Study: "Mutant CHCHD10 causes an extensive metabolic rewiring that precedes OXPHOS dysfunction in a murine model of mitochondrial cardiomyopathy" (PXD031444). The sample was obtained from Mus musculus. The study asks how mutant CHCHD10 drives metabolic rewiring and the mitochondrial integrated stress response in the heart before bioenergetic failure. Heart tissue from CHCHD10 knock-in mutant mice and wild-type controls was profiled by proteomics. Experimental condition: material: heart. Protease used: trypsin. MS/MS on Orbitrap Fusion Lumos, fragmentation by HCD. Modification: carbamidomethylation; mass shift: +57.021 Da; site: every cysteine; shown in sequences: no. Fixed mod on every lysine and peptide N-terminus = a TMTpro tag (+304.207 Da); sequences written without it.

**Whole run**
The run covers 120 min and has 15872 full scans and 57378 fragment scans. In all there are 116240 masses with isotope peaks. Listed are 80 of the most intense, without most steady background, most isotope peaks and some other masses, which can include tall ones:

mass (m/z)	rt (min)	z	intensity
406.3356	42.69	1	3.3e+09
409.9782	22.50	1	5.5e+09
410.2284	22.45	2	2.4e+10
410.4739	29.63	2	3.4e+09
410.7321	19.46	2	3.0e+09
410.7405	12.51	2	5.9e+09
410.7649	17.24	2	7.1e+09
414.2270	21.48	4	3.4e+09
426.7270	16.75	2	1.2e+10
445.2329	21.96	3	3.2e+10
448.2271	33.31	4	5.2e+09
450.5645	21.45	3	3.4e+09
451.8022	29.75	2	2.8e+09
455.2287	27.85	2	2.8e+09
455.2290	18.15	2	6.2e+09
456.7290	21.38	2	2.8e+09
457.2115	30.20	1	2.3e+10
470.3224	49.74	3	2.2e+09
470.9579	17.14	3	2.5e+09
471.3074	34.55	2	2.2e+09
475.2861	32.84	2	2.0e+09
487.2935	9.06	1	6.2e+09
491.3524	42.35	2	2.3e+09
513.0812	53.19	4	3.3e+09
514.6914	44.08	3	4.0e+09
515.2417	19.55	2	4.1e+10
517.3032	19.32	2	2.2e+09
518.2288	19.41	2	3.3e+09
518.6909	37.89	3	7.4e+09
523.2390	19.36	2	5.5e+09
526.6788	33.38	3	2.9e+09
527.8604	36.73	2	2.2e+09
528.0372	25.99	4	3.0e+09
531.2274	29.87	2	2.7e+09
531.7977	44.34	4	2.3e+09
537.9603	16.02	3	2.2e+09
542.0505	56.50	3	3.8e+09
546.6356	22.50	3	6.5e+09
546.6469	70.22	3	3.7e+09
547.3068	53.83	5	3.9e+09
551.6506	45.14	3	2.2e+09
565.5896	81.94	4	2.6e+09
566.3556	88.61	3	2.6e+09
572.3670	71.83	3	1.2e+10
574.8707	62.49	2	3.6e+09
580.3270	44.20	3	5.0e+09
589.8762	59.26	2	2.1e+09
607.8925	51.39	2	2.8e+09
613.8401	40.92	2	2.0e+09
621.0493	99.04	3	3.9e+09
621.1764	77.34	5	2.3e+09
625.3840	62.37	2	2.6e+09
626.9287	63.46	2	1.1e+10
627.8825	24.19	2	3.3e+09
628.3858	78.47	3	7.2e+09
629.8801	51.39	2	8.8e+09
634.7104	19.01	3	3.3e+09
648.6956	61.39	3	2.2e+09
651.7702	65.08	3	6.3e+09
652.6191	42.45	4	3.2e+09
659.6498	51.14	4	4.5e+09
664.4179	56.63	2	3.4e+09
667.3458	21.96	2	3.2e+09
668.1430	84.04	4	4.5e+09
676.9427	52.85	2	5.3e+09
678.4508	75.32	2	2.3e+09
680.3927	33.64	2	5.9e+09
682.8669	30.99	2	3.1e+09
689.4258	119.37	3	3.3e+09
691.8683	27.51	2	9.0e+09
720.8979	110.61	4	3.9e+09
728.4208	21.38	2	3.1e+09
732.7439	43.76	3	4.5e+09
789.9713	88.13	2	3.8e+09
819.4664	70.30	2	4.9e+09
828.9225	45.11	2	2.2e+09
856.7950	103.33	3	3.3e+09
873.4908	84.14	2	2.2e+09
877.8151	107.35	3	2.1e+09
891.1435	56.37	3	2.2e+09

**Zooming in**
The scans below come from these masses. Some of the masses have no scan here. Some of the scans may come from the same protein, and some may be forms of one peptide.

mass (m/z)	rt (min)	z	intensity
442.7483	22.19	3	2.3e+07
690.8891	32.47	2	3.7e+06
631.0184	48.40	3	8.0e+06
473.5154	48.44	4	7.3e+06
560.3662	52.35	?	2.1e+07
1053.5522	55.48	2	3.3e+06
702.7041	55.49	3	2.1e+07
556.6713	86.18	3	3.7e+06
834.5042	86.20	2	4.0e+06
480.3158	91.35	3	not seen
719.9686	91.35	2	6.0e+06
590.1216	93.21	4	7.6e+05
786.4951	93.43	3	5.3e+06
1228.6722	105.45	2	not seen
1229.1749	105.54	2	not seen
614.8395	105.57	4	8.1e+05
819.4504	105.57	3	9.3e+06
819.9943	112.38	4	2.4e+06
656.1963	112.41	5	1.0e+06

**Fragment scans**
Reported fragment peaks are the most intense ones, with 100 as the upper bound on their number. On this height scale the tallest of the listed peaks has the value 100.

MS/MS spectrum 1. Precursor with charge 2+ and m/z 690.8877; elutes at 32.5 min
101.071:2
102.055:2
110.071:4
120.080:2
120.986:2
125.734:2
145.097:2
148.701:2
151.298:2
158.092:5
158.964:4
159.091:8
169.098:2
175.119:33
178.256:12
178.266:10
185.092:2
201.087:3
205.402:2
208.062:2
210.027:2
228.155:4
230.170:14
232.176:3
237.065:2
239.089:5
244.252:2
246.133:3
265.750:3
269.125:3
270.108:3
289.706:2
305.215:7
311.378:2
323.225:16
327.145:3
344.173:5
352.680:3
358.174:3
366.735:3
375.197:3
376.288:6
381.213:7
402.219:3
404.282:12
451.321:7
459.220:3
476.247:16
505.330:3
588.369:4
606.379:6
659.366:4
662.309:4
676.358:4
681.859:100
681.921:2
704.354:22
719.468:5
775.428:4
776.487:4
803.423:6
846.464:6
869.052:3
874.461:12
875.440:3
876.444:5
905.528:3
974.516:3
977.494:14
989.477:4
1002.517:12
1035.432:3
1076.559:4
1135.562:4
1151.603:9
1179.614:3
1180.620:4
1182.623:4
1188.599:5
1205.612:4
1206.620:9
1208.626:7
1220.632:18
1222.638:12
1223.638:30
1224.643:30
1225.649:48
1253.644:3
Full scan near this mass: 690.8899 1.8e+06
Interpretation: VTTLGETAER
Conf.: firm
Fragment assignments: 102.06 = imm E | 158.09 = y1-NH3 | 175.12 = y1 | 305.22 = tag ion | 358.17 = y3-NH3 | 375.20 = y3 | 376.29 = a1 | 404.28 = b1 | 459.22 = y4-NH3 | 476.25 = y4 | 505.33 = b2 | 588.37 = b3-H2O | 606.38 = b3 | 662.31 = y6 | 719.47 = b4 | 776.49 = b5 | 876.44 = y8 | 905.53 = b6 | 977.49 = y9

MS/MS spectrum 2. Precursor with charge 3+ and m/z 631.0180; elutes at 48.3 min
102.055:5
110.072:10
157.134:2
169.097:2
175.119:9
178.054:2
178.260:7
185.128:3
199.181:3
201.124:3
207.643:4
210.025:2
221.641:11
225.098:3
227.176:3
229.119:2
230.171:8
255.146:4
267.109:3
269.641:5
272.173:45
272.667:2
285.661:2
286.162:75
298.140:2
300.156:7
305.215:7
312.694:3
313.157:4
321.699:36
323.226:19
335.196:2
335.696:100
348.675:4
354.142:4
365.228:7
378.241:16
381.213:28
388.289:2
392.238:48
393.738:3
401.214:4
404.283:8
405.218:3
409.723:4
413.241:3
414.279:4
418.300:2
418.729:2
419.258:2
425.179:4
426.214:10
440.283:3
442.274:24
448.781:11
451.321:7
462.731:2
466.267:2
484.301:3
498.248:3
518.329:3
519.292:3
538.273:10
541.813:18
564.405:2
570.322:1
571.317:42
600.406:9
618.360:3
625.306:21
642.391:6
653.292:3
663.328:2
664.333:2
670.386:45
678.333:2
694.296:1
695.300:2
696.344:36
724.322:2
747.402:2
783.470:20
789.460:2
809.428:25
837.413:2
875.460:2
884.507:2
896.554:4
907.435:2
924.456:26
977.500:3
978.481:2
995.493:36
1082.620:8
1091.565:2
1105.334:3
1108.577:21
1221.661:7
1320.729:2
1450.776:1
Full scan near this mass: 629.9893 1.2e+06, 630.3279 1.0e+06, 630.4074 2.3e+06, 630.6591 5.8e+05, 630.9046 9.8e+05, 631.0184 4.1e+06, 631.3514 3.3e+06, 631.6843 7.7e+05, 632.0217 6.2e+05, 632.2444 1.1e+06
Interpretation: HEVILADIASHEPR
Conf.: firm
Fragment assignments: 102.06 = imm E | 110.07 = imm H | 157.13 = internal LA-CO | 175.12 = y1 | 185.13 = internal LA | 199.18 = internal IL-CO | 201.12 = internal EV-CO | 221.64 = b1++ | 225.10 = internal SH | 227.18 = internal IL | 229.12 = internal EV | 255.15 = y2-NH3 | 267.11 = internal HE | 269.64 = y4++ | 272.17 = y2 | 286.16 = b2++ | 300.16 = internal LAD | 305.22 = tag ion | 313.16 = y5++ | 335.70 = b3++ | 348.68 = y6++ | 354.14 = internal SHE | 392.24 = b4++ | 401.21 = y3 | 405.22 = y7++ | 413.24 = internal ILAD | 414.28 = a1 | 425.18 = internal ASHE | 442.27 = b1 | 448.78 = b5++ | 462.73 = y8++ | 484.30 = b6++ | 498.25 = y9++ | 538.27 = y4 | 541.81 = b7++ | 571.32 = b2 | 625.31 = y5 | 642.39 = a3 | 670.39 = b3 | 678.33 = y6-H2O | 696.34 = y6 | 783.47 = b4 | 809.43 = y7 | 896.55 = b5 | 907.44 = y8-NH3 | 924.46 = y8 | 995.49 = y9 | 1082.62 = b7 | 1108.58 = y10 | 1221.66 = y11 | 1320.73 = y12

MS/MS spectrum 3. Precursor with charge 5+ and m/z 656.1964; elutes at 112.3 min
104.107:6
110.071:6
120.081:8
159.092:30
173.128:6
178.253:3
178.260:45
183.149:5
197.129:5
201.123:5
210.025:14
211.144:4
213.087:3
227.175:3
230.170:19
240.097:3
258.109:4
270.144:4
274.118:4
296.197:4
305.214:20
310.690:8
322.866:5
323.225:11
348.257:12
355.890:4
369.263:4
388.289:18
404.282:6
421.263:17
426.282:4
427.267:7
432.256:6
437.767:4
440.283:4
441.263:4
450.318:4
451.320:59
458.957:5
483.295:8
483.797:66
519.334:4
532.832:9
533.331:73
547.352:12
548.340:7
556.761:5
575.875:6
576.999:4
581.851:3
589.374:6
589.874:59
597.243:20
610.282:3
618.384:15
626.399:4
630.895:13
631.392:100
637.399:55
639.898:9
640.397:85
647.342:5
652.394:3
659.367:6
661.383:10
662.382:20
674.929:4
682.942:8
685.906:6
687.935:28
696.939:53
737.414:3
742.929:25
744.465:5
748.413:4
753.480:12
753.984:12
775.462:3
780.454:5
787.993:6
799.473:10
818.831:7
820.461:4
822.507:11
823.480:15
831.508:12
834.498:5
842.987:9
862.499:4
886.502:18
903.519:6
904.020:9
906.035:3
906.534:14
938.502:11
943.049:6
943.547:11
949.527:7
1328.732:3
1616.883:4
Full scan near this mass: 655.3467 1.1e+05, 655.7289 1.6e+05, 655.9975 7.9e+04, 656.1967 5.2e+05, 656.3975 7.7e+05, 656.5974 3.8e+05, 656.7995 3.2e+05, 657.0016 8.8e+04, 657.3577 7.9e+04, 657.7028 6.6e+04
Interpretation: KNDVLTLLSSINKDWWK
Conf.: firm
Fragment assignments: 159.09 = imm W | 173.13 = internal LS-CO | 201.12 = internal LS | 227.18 = internal LL | 305.21 = tag ion | 310.69 = y2-NH3++ | 369.26 = b1++ | 426.28 = b2++ | 451.32 = y1 | 483.80 = b3++ | 533.33 = b4++ | 547.35 = internal NK | 548.34 = internal KD | 589.87 = b5++ | 631.39 = b6-H2O++ | 637.40 = y2 | 640.40 = b6++ | 662.38 = internal NKD | 685.91 = y5++ | 687.94 = b7-H2O++ | 696.94 = b7++ | 742.93 = y6++ | 753.48 = b8++ | 753.98 = b8++ 13C | 775.46 = internal INKD | 787.99 = b9-H2O++ | 799.47 = y7++ | 818.83 = b14+++ | 823.48 = y3 | 831.51 = b10-H2O++ | 842.99 = y8++ | 886.50 = y9++ | 938.50 = y4 | 943.05 = y10++ | 943.55 = y10++ 13C

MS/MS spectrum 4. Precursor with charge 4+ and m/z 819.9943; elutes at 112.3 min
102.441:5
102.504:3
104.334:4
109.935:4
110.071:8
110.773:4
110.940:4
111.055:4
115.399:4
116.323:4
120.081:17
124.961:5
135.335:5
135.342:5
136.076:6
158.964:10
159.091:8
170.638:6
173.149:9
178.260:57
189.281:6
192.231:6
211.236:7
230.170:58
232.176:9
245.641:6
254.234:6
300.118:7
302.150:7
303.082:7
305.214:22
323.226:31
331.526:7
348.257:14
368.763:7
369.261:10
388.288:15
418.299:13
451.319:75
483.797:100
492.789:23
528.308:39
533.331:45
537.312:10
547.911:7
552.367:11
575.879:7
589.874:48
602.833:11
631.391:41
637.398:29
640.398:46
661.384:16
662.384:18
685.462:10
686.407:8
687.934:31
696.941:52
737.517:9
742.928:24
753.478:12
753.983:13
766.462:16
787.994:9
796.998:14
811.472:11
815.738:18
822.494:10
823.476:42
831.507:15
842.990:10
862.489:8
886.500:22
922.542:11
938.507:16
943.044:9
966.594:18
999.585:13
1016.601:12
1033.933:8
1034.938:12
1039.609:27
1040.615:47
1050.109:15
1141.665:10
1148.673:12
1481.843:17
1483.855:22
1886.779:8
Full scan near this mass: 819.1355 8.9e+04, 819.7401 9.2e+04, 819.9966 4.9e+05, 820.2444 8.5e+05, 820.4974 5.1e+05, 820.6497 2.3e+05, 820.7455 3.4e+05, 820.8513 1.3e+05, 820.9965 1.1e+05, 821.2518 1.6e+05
Same neutral mass as scan 3, in a different charge state and at about the same time. Recurring here: scan 3's y1, y2, y3, y4, y6++, y8++, y9++ and y10++.
Interpretation: KNDVLTLLSSINKDWWK
Conf.: firm
Fragment assignments: 159.09 = imm W | 305.21 = tag ion | 369.26 = b1++ | 451.32 = y1 | 483.80 = b3++ | 533.33 = b4++ | 589.87 = b5++ | 631.39 = b6-H2O++ | 637.40 = y2 | 640.40 = b6++ | 662.38 = internal NKD | 687.93 = b7-H2O++ | 696.94 = b7++ | 737.52 = b1 | 742.93 = y6++ | 753.48 = b8++ | 753.98 = b8++ 13C | 787.99 = b9-H2O++ | 797.00 = b9++ | 815.74 = precursor-NH3++++ | 823.48 = y3 | 831.51 = b10-H2O++ | 842.99 = y8++ | 886.50 = y9++ | 938.51 = y4 | 943.04 = y10++ | 966.59 = b3 | 999.59 = y11++ | 1050.11 = y12++

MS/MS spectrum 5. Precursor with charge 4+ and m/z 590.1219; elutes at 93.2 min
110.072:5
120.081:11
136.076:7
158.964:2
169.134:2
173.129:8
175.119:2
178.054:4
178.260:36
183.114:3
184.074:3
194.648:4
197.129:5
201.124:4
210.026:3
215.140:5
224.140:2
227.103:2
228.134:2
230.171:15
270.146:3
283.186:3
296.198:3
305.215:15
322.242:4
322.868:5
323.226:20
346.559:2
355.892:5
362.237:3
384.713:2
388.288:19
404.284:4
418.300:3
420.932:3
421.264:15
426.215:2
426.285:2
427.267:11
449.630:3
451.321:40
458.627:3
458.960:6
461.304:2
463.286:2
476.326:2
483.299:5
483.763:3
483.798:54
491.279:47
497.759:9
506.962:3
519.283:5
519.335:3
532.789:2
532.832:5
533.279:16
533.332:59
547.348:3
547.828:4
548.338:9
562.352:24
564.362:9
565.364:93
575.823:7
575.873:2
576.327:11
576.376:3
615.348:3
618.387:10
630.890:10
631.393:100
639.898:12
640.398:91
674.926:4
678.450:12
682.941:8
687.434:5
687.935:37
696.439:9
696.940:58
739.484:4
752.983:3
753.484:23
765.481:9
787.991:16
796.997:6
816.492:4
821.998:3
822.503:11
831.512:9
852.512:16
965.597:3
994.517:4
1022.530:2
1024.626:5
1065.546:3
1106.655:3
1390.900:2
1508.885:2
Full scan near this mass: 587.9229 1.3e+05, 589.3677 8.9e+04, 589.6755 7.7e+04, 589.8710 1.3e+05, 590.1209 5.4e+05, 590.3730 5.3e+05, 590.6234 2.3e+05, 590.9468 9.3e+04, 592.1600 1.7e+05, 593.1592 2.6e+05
Relative to scan 3, the neutral mass is about 919.49 Da lighter. Shared peaks include that scan's b2++, b3++, b4++, b6++, b7++, b8++ and y1. Shifted by that mass, divided by the ion's charge: scan 3's y6++ to 283.19 (y2++ here), y10++ to 483.30 (y6++ here).
Interpretation: KNDVLTLLSSINK
Conf.: firm
Fragment assignments: 173.13 = internal LS-CO | 183.11 = internal LS-H2O | 197.13 = internal LT-H2O | 201.12 = internal LS | 215.14 = internal LT | 228.13 = internal IN | 283.19 = y2++ | 305.22 = tag ion | 426.29 = b2++ | 451.32 = y1 | 483.30 = y6++ | 483.80 = b3++ | 533.33 = b4++ | 548.34 = y2-NH3 | 565.36 = y2 | 631.39 = b6-H2O++ | 640.40 = b6++ | 678.45 = y3 | 687.43 = y10-H2O++ | 687.94 = b7-H2O++ | 696.44 = y10++ | 696.94 = b7++ | 753.48 = b8++ | 765.48 = y4 | 787.99 = b9-H2O++ | 797.00 = b9++ | 831.51 = b10-H2O++ | 852.51 = y5 | 965.60 = y6

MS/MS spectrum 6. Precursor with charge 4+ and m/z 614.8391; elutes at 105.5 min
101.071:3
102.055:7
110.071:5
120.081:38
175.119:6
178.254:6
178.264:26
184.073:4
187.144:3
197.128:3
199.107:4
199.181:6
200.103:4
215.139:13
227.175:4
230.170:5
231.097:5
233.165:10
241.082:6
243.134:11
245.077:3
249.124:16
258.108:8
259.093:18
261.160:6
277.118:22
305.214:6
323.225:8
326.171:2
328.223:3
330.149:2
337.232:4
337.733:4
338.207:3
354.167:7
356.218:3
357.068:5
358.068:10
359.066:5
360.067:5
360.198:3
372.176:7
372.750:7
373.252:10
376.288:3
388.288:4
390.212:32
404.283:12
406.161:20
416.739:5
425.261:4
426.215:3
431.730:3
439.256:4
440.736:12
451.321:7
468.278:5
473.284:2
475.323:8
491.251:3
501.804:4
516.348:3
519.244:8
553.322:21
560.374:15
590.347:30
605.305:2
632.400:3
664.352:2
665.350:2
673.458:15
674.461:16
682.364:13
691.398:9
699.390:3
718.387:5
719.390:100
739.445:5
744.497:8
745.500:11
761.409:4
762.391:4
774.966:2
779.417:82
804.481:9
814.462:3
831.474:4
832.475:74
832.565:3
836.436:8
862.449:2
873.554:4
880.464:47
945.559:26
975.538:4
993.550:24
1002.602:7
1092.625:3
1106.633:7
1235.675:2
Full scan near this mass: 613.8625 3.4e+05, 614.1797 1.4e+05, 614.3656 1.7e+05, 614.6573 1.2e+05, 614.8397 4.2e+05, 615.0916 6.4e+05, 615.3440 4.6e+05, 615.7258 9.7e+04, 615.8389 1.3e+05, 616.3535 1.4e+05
Interpretation: VADELLFEELLTPEGAHIR
Conf.: firm
Fragment assignments: 102.06 = imm E | 110.07 = imm H | 120.08 = imm F | 175.12 = y1 | 187.14 = internal LT-CO | 197.13 = internal LT-H2O | 199.11 = internal TP | 199.18 = internal LL-CO | 215.14 = internal LT | 227.18 = internal LL | 231.10 = internal EE-CO | 233.17 = internal LF-CO | 241.08 = internal EE-H2O | 243.13 = internal EL | 245.08 = internal DE | 249.12 = internal FE-CO | 258.11 = internal EGA | 259.09 = internal EE | 261.16 = internal LF | 277.12 = internal FE | 305.21 = tag ion | 328.22 = internal LLT | 338.21 = internal ELL-H2O | 354.17 = internal EEL-H2O | 356.22 = internal ELL | 372.18 = internal EEL | 376.29 = a1 | 390.21 = y7++ | 404.28 = b1 | 406.16 = internal FEE | 425.26 = y3 | 431.73 = y8-H2O++ | 440.74 = y8++ | 475.32 = b2 | 519.24 = internal LFEE | 553.32 = y5 | 590.35 = b3 | 605.31 = internal PEGAHI | 664.35 = y6-H2O | 682.36 = y6 | 691.40 = a4 | 719.39 = b4 | 761.41 = y7-H2O | 762.39 = y7-NH3 | 779.42 = y7 | 804.48 = a5 | 814.46 = b5-H2O | 832.48 = b5 | 862.45 = y8-H2O | 880.46 = y8 | 945.56 = b6 | 975.54 = y9-H2O | 993.55 = y9 | 1092.63 = b7 | 1106.63 = y10 | 1235.68 = y11

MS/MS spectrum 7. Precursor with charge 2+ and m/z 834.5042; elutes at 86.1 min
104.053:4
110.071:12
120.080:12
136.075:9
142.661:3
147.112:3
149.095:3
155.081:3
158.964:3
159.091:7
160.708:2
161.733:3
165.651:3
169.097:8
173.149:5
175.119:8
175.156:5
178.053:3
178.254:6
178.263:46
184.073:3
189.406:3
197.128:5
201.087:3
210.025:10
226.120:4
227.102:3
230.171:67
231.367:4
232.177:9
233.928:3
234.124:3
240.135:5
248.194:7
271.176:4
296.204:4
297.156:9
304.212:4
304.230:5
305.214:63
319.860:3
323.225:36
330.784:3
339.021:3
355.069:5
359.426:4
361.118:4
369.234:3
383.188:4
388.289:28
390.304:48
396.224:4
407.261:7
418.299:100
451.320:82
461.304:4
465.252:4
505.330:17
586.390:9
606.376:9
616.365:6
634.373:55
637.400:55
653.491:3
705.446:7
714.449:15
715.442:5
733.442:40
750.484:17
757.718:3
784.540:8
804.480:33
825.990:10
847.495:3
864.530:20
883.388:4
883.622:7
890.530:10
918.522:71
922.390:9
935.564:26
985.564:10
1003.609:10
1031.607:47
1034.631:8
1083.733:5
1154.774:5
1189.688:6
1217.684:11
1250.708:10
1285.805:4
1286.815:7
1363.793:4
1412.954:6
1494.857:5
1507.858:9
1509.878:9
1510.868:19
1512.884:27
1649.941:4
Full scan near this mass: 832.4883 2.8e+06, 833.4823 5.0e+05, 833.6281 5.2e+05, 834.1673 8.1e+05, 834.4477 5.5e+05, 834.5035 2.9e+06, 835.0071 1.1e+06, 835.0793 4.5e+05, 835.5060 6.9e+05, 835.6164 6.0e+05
Interpretation: LSEVANLWK
Conf.: firm
Fragment assignments: 159.09 = imm W | 305.21 = tag ion | 390.30 = a1 | 418.30 = b1 | 451.32 = y1 | 505.33 = b2 | 606.38 = a3 | 616.37 = b3-H2O | 634.37 = b3 | 637.40 = y2 | 705.45 = a4 | 733.44 = b4 | 750.48 = y3 | 804.48 = b5 | 825.99 = precursor-NH3++ | 847.50 = y4-NH3 | 864.53 = y4 | 890.53 = a6 | 918.52 = b6 | 935.56 = y5 | 1003.61 = a7 | 1031.61 = b7 | 1034.63 = y6 | 1189.69 = a8 | 1217.68 = b8 | 1250.71 = y8

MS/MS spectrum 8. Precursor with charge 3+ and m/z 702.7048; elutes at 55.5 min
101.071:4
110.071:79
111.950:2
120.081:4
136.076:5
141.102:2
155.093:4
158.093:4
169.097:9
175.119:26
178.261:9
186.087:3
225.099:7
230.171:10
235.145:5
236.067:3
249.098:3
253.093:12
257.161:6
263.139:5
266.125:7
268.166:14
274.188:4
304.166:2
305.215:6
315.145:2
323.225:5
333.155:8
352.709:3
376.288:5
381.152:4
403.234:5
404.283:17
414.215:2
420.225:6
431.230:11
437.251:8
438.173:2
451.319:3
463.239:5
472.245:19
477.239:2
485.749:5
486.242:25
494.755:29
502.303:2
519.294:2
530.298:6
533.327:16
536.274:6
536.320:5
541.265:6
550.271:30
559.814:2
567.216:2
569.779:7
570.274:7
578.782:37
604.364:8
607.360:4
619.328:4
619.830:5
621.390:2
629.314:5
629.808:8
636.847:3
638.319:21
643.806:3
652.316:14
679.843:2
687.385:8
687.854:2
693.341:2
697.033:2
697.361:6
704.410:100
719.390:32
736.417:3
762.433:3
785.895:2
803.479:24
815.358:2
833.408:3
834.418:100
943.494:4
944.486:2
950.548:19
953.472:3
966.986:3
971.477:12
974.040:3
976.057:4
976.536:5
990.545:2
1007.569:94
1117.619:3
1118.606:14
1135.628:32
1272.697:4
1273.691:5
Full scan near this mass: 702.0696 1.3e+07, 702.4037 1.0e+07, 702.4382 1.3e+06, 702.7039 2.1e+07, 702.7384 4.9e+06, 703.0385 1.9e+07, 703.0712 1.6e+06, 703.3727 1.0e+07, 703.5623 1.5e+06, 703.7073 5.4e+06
Interpretation: VEADDHQGFVPAVYVR
Conf.: firm
Fragment assignments: 101.07 = imm Q | 110.07 = imm H | 120.08 = imm F | 136.08 = imm Y | 141.10 = internal PA-CO | 158.09 = y1-NH3 | 169.10 = internal PA | 175.12 = y1 | 186.09 = internal QG | 225.10 = internal DH-CO | 235.15 = internal VY-CO | 253.09 = internal DH | 257.16 = y2-NH3 | 263.14 = internal VY | 266.13 = internal HQ | 268.17 = internal VPA | 274.19 = y2 | 304.17 = internal GFV | 305.22 = tag ion | 333.16 = internal QGF | 352.71 = y6++ | 376.29 = a1 | 381.15 = internal DHQ | 404.28 = b1 | 420.23 = y3-NH3 | 431.23 = internal PAVY | 437.25 = y3 | 438.17 = internal DHQG | 477.24 = b6-H2O++ | 486.24 = b6++ | 519.29 = y4-NH3 | 530.30 = internal PAVYV | 533.33 = b2 | 536.32 = y4 | 541.27 = b7-H2O++ | 550.27 = b7++ | 569.78 = b8-H2O++ | 570.27 = b8-NH3++ | 578.78 = b8++ | 604.36 = b3 | 607.36 = y5 | 636.85 = y11++ | 643.81 = b9-NH3++ | 652.32 = b9++ | 687.39 = y6-NH3 | 693.34 = b10-NH3++ | 697.03 = precursor-NH3+++ | 704.41 = y6 | 719.39 = b4 | 785.90 = b12++ | 803.48 = y7 | 834.42 = b5 | 950.55 = y8 | 953.47 = b6-H2O | 971.48 = b6 | 990.55 = y9-NH3 | 1007.57 = y9 | 1118.61 = y10-NH3 | 1135.63 = y10 | 1272.70 = y11 | 1273.69 = y11 13C

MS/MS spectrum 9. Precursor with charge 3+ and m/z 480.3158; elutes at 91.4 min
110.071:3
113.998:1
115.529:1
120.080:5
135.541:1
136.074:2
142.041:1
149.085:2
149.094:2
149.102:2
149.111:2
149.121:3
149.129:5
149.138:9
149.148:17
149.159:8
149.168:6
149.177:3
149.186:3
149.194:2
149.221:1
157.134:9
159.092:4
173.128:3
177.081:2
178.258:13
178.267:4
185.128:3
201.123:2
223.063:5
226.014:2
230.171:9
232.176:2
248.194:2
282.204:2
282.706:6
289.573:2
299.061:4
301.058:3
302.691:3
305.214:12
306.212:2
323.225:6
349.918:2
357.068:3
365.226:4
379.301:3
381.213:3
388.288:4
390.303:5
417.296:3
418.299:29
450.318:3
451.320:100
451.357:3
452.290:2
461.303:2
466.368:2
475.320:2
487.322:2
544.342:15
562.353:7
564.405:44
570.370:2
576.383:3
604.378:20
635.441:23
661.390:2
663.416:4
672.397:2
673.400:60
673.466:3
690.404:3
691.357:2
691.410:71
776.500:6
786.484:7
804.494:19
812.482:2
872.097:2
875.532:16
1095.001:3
Interpretation: LWSLALK
Conf.: firm
Fragment assignments: 157.13 = internal LA-CO | 159.09 = imm W | 173.13 = internal SL-CO | 185.13 = internal LA | 201.12 = internal SL | 282.71 = y2++ | 305.21 = tag ion | 390.30 = a1 | 418.30 = b1 | 451.32 = y1 | 564.41 = y2 | 576.38 = a2 | 604.38 = b2 | 635.44 = y3 | 663.42 = a3 | 673.40 = b3-H2O | 691.41 = b3 | 776.50 = a4 | 786.48 = b4-H2O | 804.49 = b4 | 875.53 = b5

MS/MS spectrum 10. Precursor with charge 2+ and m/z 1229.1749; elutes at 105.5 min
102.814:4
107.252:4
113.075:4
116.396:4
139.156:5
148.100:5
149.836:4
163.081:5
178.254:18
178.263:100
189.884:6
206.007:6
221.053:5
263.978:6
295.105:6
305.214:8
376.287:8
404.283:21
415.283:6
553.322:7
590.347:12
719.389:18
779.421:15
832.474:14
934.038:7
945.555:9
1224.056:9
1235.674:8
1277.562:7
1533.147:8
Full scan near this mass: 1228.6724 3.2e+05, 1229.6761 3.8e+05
Interpretation: VADELLFEELLTPEGAHIR isolated at M+1
Conf.: good
Fragment assignments: 305.21 = tag ion | 376.29 = a1 | 404.28 = b1 | 553.32 = y5 | 590.35 = b3 | 719.39 = b4 | 779.42 = y7 | 832.47 = b5 | 945.56 = b6 | 1235.67 = y11

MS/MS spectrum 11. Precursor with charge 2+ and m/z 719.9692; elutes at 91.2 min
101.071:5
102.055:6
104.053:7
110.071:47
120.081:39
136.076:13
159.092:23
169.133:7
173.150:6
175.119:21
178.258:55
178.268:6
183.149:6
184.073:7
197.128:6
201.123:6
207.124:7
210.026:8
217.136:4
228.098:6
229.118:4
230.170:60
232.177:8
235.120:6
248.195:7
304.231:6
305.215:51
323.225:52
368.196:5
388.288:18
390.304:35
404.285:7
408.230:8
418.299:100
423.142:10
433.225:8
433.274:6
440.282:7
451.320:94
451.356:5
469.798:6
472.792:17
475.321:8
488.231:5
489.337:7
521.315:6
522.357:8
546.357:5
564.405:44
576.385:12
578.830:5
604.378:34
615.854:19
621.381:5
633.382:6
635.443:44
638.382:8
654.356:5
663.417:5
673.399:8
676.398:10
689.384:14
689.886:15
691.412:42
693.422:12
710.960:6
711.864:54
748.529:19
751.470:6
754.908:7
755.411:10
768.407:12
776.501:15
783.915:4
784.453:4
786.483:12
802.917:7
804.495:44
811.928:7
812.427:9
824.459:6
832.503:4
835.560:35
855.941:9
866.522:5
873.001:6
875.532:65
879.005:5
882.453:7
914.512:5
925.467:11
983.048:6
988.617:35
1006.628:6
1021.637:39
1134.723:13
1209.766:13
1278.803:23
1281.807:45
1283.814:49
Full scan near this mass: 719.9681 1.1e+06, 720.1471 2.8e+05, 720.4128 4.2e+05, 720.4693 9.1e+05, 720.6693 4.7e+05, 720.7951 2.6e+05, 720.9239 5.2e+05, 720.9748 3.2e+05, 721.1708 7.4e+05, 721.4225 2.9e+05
The same neutral mass as scan 9, at another charge and at about the same time. Shared peaks include that scan's b1, b2, b3, b4, b5, y1, y2 and y3.
Interpretation: LWSLALK
Conf.: firm
Fragment assignments: 159.09 = imm W | 201.12 = internal SL | 305.22 = tag ion | 390.30 = a1 | 418.30 = b1 | 451.32 = y1 | 564.41 = y2 | 576.39 = a2 | 604.38 = b2 | 635.44 = y3 | 663.42 = a3 | 673.40 = b3-H2O | 691.41 = b3 | 710.96 = precursor-H2O++ | 748.53 = y4 | 776.50 = a4 | 786.48 = b4-H2O | 804.50 = b4 | 835.56 = y5 | 875.53 = b5 | 988.62 = b6 | 1021.64 = y6

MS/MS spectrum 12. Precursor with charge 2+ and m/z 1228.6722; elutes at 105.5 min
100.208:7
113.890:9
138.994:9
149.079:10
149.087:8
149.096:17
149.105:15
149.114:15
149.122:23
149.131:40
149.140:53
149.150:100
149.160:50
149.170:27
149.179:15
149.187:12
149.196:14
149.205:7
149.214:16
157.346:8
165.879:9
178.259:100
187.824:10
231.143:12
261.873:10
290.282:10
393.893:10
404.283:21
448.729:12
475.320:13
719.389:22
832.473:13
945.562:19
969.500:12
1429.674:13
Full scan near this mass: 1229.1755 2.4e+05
The same neutral mass as scan 6, at another charge and at about the same time. Recurring here: that scan's b1, b2, b4, b5 and b6.
Interpretation: VADELLFEELLTPEGAHIR
Conf.: good
Fragment assignments: 404.28 = b1 | 475.32 = b2 | 719.39 = b4 | 832.47 = b5 | 945.56 = b6

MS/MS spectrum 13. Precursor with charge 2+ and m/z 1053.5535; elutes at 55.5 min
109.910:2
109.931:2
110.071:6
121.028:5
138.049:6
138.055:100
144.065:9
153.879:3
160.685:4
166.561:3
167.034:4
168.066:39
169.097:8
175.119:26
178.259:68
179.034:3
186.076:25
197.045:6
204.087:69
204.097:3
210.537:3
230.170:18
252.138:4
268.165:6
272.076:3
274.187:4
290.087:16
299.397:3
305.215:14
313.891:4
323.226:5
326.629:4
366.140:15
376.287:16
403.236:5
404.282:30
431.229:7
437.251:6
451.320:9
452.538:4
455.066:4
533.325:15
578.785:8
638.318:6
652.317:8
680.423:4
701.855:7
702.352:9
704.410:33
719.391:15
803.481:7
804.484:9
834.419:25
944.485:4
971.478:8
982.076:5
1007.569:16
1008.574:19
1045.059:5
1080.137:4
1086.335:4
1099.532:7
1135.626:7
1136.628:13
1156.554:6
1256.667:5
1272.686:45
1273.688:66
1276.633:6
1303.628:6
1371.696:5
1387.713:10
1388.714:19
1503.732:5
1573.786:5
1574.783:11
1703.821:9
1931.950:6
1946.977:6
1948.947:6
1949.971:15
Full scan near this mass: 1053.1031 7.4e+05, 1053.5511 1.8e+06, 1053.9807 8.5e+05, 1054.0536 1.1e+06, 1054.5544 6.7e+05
Same neutral mass as scan 8, in a different charge state and at about the same time. Recurring here: that scan's y1, y2, y3, y6, y7, y9, y10 and y11.
Interpretation: VEADDHQGFVPAVYVR
Conf.: firm
Fragment assignments: 110.07 = imm H | 175.12 = y1 | 268.17 = internal VPA | 274.19 = y2 | 305.22 = tag ion | 376.29 = a1 | 404.28 = b1 | 431.23 = internal PAVY | 437.25 = y3 | 533.33 = b2 | 578.79 = b8++ | 652.32 = b9++ | 701.86 = b10++ | 702.35 = b10++ 13C | 704.41 = y6 | 719.39 = b4 | 803.48 = y7 | 834.42 = b5 | 971.48 = b6 | 1007.57 = y9 | 1008.57 = y9 13C | 1099.53 = b7 | 1135.63 = y10 | 1156.55 = b8 | 1272.69 = y11 | 1273.69 = y11 13C | 1303.63 = b9 | 1387.71 = y12 | 1573.79 = y14

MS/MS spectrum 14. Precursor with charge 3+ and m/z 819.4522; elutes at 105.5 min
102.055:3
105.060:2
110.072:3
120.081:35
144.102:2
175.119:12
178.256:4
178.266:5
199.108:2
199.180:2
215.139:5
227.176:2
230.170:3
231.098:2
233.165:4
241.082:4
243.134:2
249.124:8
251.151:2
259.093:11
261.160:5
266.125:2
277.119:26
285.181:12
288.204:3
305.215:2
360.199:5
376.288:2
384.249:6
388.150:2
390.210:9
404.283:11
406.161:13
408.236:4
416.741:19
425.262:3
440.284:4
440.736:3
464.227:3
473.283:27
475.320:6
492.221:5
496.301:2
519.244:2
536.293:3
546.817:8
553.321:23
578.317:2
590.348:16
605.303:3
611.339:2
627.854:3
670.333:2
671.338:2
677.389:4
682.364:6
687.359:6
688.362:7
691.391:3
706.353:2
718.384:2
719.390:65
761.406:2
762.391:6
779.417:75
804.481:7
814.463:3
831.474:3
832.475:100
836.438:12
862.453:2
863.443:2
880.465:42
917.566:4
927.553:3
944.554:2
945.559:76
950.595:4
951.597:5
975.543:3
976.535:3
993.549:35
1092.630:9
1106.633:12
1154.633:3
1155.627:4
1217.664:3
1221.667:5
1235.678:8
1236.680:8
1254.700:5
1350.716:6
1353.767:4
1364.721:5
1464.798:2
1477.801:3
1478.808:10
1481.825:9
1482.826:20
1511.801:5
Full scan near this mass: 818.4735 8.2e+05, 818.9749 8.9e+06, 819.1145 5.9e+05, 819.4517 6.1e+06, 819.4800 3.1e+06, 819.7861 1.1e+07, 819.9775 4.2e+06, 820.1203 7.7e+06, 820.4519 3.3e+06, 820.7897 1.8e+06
The same neutral mass as scan 12, in a different charge state and at about the same time. The peaks in common include that scan's b1, b2, b4, b5 and b6.
Interpretation: VADELLFEELLTPEGAHIR
Conf.: firm
Fragment assignments: 102.06 = imm E | 110.07 = imm H | 120.08 = imm F | 175.12 = y1 | 199.11 = internal TP | 199.18 = internal LL-CO | 215.14 = internal LT | 227.18 = internal LL | 231.10 = internal EE-CO | 233.17 = internal LF-CO | 241.08 = internal EE-H2O | 243.13 = internal EL | 249.12 = internal FE-CO | 251.15 = internal HI | 259.09 = internal EE | 261.16 = internal LF | 266.13 = internal GAH | 277.12 = internal FE | 288.20 = y2 | 305.22 = tag ion | 376.29 = a1 | 388.15 = internal FEE-H2O | 390.21 = y7++ | 404.28 = b1 | 406.16 = internal FEE | 408.24 = y3-NH3 | 425.26 = y3 | 440.74 = y8++ | 475.32 = b2 | 492.22 = internal PEGAH | 496.30 = y4 | 519.24 = internal LFEE | 536.29 = y5-NH3 | 553.32 = y5 | 590.35 = b3 | 605.30 = internal PEGAHI | 682.36 = y6 | 691.39 = a4 | 719.39 = b4 | 761.41 = y7-H2O | 762.39 = y7-NH3 | 779.42 = y7 | 804.48 = a5 | 814.46 = b5-H2O | 832.48 = b5 | 862.45 = y8-H2O | 863.44 = y8-NH3 | 880.47 = y8 | 917.57 = a6 | 927.55 = b6-H2O | 945.56 = b6 | 975.54 = y9-H2O | 993.55 = y9 | 1092.63 = b7 | 1106.63 = y10 | 1217.66 = y11-H2O | 1221.67 = b8 | 1235.68 = y11 | 1236.68 = y11 13C | 1350.72 = b9 | 1364.72 = y12 | 1511.80 = y13

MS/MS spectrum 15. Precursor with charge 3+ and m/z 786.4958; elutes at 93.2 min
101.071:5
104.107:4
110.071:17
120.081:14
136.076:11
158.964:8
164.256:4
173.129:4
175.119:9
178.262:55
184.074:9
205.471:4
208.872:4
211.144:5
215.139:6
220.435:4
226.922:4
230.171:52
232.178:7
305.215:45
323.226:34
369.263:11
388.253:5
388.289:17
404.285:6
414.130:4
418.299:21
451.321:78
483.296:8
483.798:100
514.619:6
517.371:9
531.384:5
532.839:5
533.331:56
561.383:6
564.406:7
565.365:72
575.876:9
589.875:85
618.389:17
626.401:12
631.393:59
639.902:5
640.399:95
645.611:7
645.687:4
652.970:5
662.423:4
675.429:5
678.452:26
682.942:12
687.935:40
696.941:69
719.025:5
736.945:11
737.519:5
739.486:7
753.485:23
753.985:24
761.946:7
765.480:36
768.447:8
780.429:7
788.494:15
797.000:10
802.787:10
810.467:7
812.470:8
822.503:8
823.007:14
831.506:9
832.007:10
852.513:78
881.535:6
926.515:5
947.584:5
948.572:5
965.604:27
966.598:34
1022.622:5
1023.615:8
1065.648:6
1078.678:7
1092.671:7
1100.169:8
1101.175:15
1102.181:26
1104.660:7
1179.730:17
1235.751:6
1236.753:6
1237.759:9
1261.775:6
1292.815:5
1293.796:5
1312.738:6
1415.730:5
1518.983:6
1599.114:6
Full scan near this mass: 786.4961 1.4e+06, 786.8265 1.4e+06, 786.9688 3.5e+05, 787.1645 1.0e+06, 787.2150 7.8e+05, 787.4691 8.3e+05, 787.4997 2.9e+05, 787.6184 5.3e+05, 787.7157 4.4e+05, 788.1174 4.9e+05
The same neutral mass as scan 5, in a different charge state and at about the same time. Shared peaks include that scan's b8++, b9++, y1, y2, y3, y4, y5 and y6.
Interpretation: KNDVLTLLSSINK
Conf.: firm
Fragment assignments: 215.14 = internal LT | 305.22 = tag ion | 369.26 = b1++ | 451.32 = y1 | 483.80 = b3++ | 533.33 = b4++ | 565.37 = y2 | 589.88 = b5++ | 631.39 = b6-H2O++ | 640.40 = b6++ | 678.45 = y3 | 687.94 = b7-H2O++ | 696.94 = b7++ | 737.52 = b1 | 753.49 = b8++ | 753.99 = b8++ 13C | 765.48 = y4 | 797.00 = b9++ | 831.51 = b10-H2O++ | 832.01 = b10-NH3++ | 852.51 = y5 | 947.58 = y6-H2O | 948.57 = b3-H2O | 965.60 = y6 | 1065.65 = b4 | 1078.68 = y7 | 1179.73 = y8 | 1261.78 = b6-H2O | 1292.82 = y9

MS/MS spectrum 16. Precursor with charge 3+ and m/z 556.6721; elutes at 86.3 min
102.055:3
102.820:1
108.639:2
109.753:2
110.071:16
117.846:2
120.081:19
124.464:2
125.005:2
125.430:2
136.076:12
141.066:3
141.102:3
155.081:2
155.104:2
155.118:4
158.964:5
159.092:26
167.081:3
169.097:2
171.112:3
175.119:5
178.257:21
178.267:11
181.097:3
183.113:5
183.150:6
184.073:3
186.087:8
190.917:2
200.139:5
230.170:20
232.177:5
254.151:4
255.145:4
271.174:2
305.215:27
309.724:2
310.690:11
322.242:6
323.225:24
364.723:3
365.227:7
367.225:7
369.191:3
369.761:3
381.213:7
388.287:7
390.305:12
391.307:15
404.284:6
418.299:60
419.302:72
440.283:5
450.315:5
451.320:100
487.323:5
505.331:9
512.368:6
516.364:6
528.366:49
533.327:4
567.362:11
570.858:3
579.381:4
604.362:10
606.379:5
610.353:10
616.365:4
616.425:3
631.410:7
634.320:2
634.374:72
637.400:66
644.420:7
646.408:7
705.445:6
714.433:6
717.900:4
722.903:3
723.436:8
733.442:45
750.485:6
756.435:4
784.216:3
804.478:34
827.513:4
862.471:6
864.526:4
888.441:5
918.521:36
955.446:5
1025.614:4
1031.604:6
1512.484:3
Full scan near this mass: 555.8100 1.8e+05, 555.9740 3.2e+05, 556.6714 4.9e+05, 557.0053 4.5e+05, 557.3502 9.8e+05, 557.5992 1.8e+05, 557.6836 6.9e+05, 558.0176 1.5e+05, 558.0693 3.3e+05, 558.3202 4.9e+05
The same neutral mass as scan 7, at another charge and at about the same time. Shared peaks include scan 7's b4, b5, b6, b7, y1, y2, y3 and y4.
Interpretation: LSEVANLWK
Conf.: firm
Fragment assignments: 102.06 = imm E | 159.09 = imm W | 171.11 = internal VA | 186.09 = internal AN | 305.22 = tag ion | 310.69 = y2-NH3++ | 390.31 = a1 | 418.30 = b1 | 451.32 = y1 | 487.32 = b2-H2O | 505.33 = b2 | 606.38 = a3 | 616.37 = b3-H2O | 634.37 = b3 | 637.40 = y2 | 705.45 = a4 | 733.44 = b4 | 750.49 = y3 | 804.48 = b5 | 864.53 = y4 | 918.52 = b6 | 1031.60 = b7
Looks chimeric with: VLQPTIFPVVPR, 3+, precursor 557.35. Ions: 175.12 = y1 | 567.36 = y5 | 714.43 = y6 | 827.51 = y7 | 1025.61 = y9

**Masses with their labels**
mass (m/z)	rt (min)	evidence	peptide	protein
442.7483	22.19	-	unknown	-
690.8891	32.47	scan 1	VTTLGETAER	Spta1
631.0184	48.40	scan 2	HEVILADIASHEPR	Spta1
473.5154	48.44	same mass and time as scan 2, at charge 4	HEVILADIASHEPR	Spta1
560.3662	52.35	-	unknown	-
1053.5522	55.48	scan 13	VEADDHQGFVPAVYVR	Spta1
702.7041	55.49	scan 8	VEADDHQGFVPAVYVR	Spta1
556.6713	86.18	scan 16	LSEVANLWK	Spta1
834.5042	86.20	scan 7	LSEVANLWK	Spta1
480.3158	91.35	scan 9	LWSLALK	Spta1
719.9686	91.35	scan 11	LWSLALK	Spta1
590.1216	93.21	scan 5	KNDVLTLLSSINK	Spta1
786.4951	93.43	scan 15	KNDVLTLLSSINK	Spta1
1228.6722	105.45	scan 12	VADELLFEELLTPEGAHIR	Spta1
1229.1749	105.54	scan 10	VADELLFEELLTPEGAHIR isolated at M+1	Spta1
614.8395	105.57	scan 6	VADELLFEELLTPEGAHIR	Spta1
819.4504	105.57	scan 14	VADELLFEELLTPEGAHIR	Spta1
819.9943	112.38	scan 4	KNDVLTLLSSINKDWWK	Spta1
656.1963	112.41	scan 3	KNDVLTLLSSINKDWWK	Spta1

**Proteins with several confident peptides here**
- Scans 1, 2, 3, 4, 5, 6, 7, 8, 9, 10, 11, 12, 13, 14, 15 and 16: 8 peptides of Spectrin alpha chain, erythrocytic 1 (Spta1, P08032). These scans cover residues 247-253, 660-668, 833-846, 998-1030, 1138-1156 and 1237-1246 of its 2415 residues.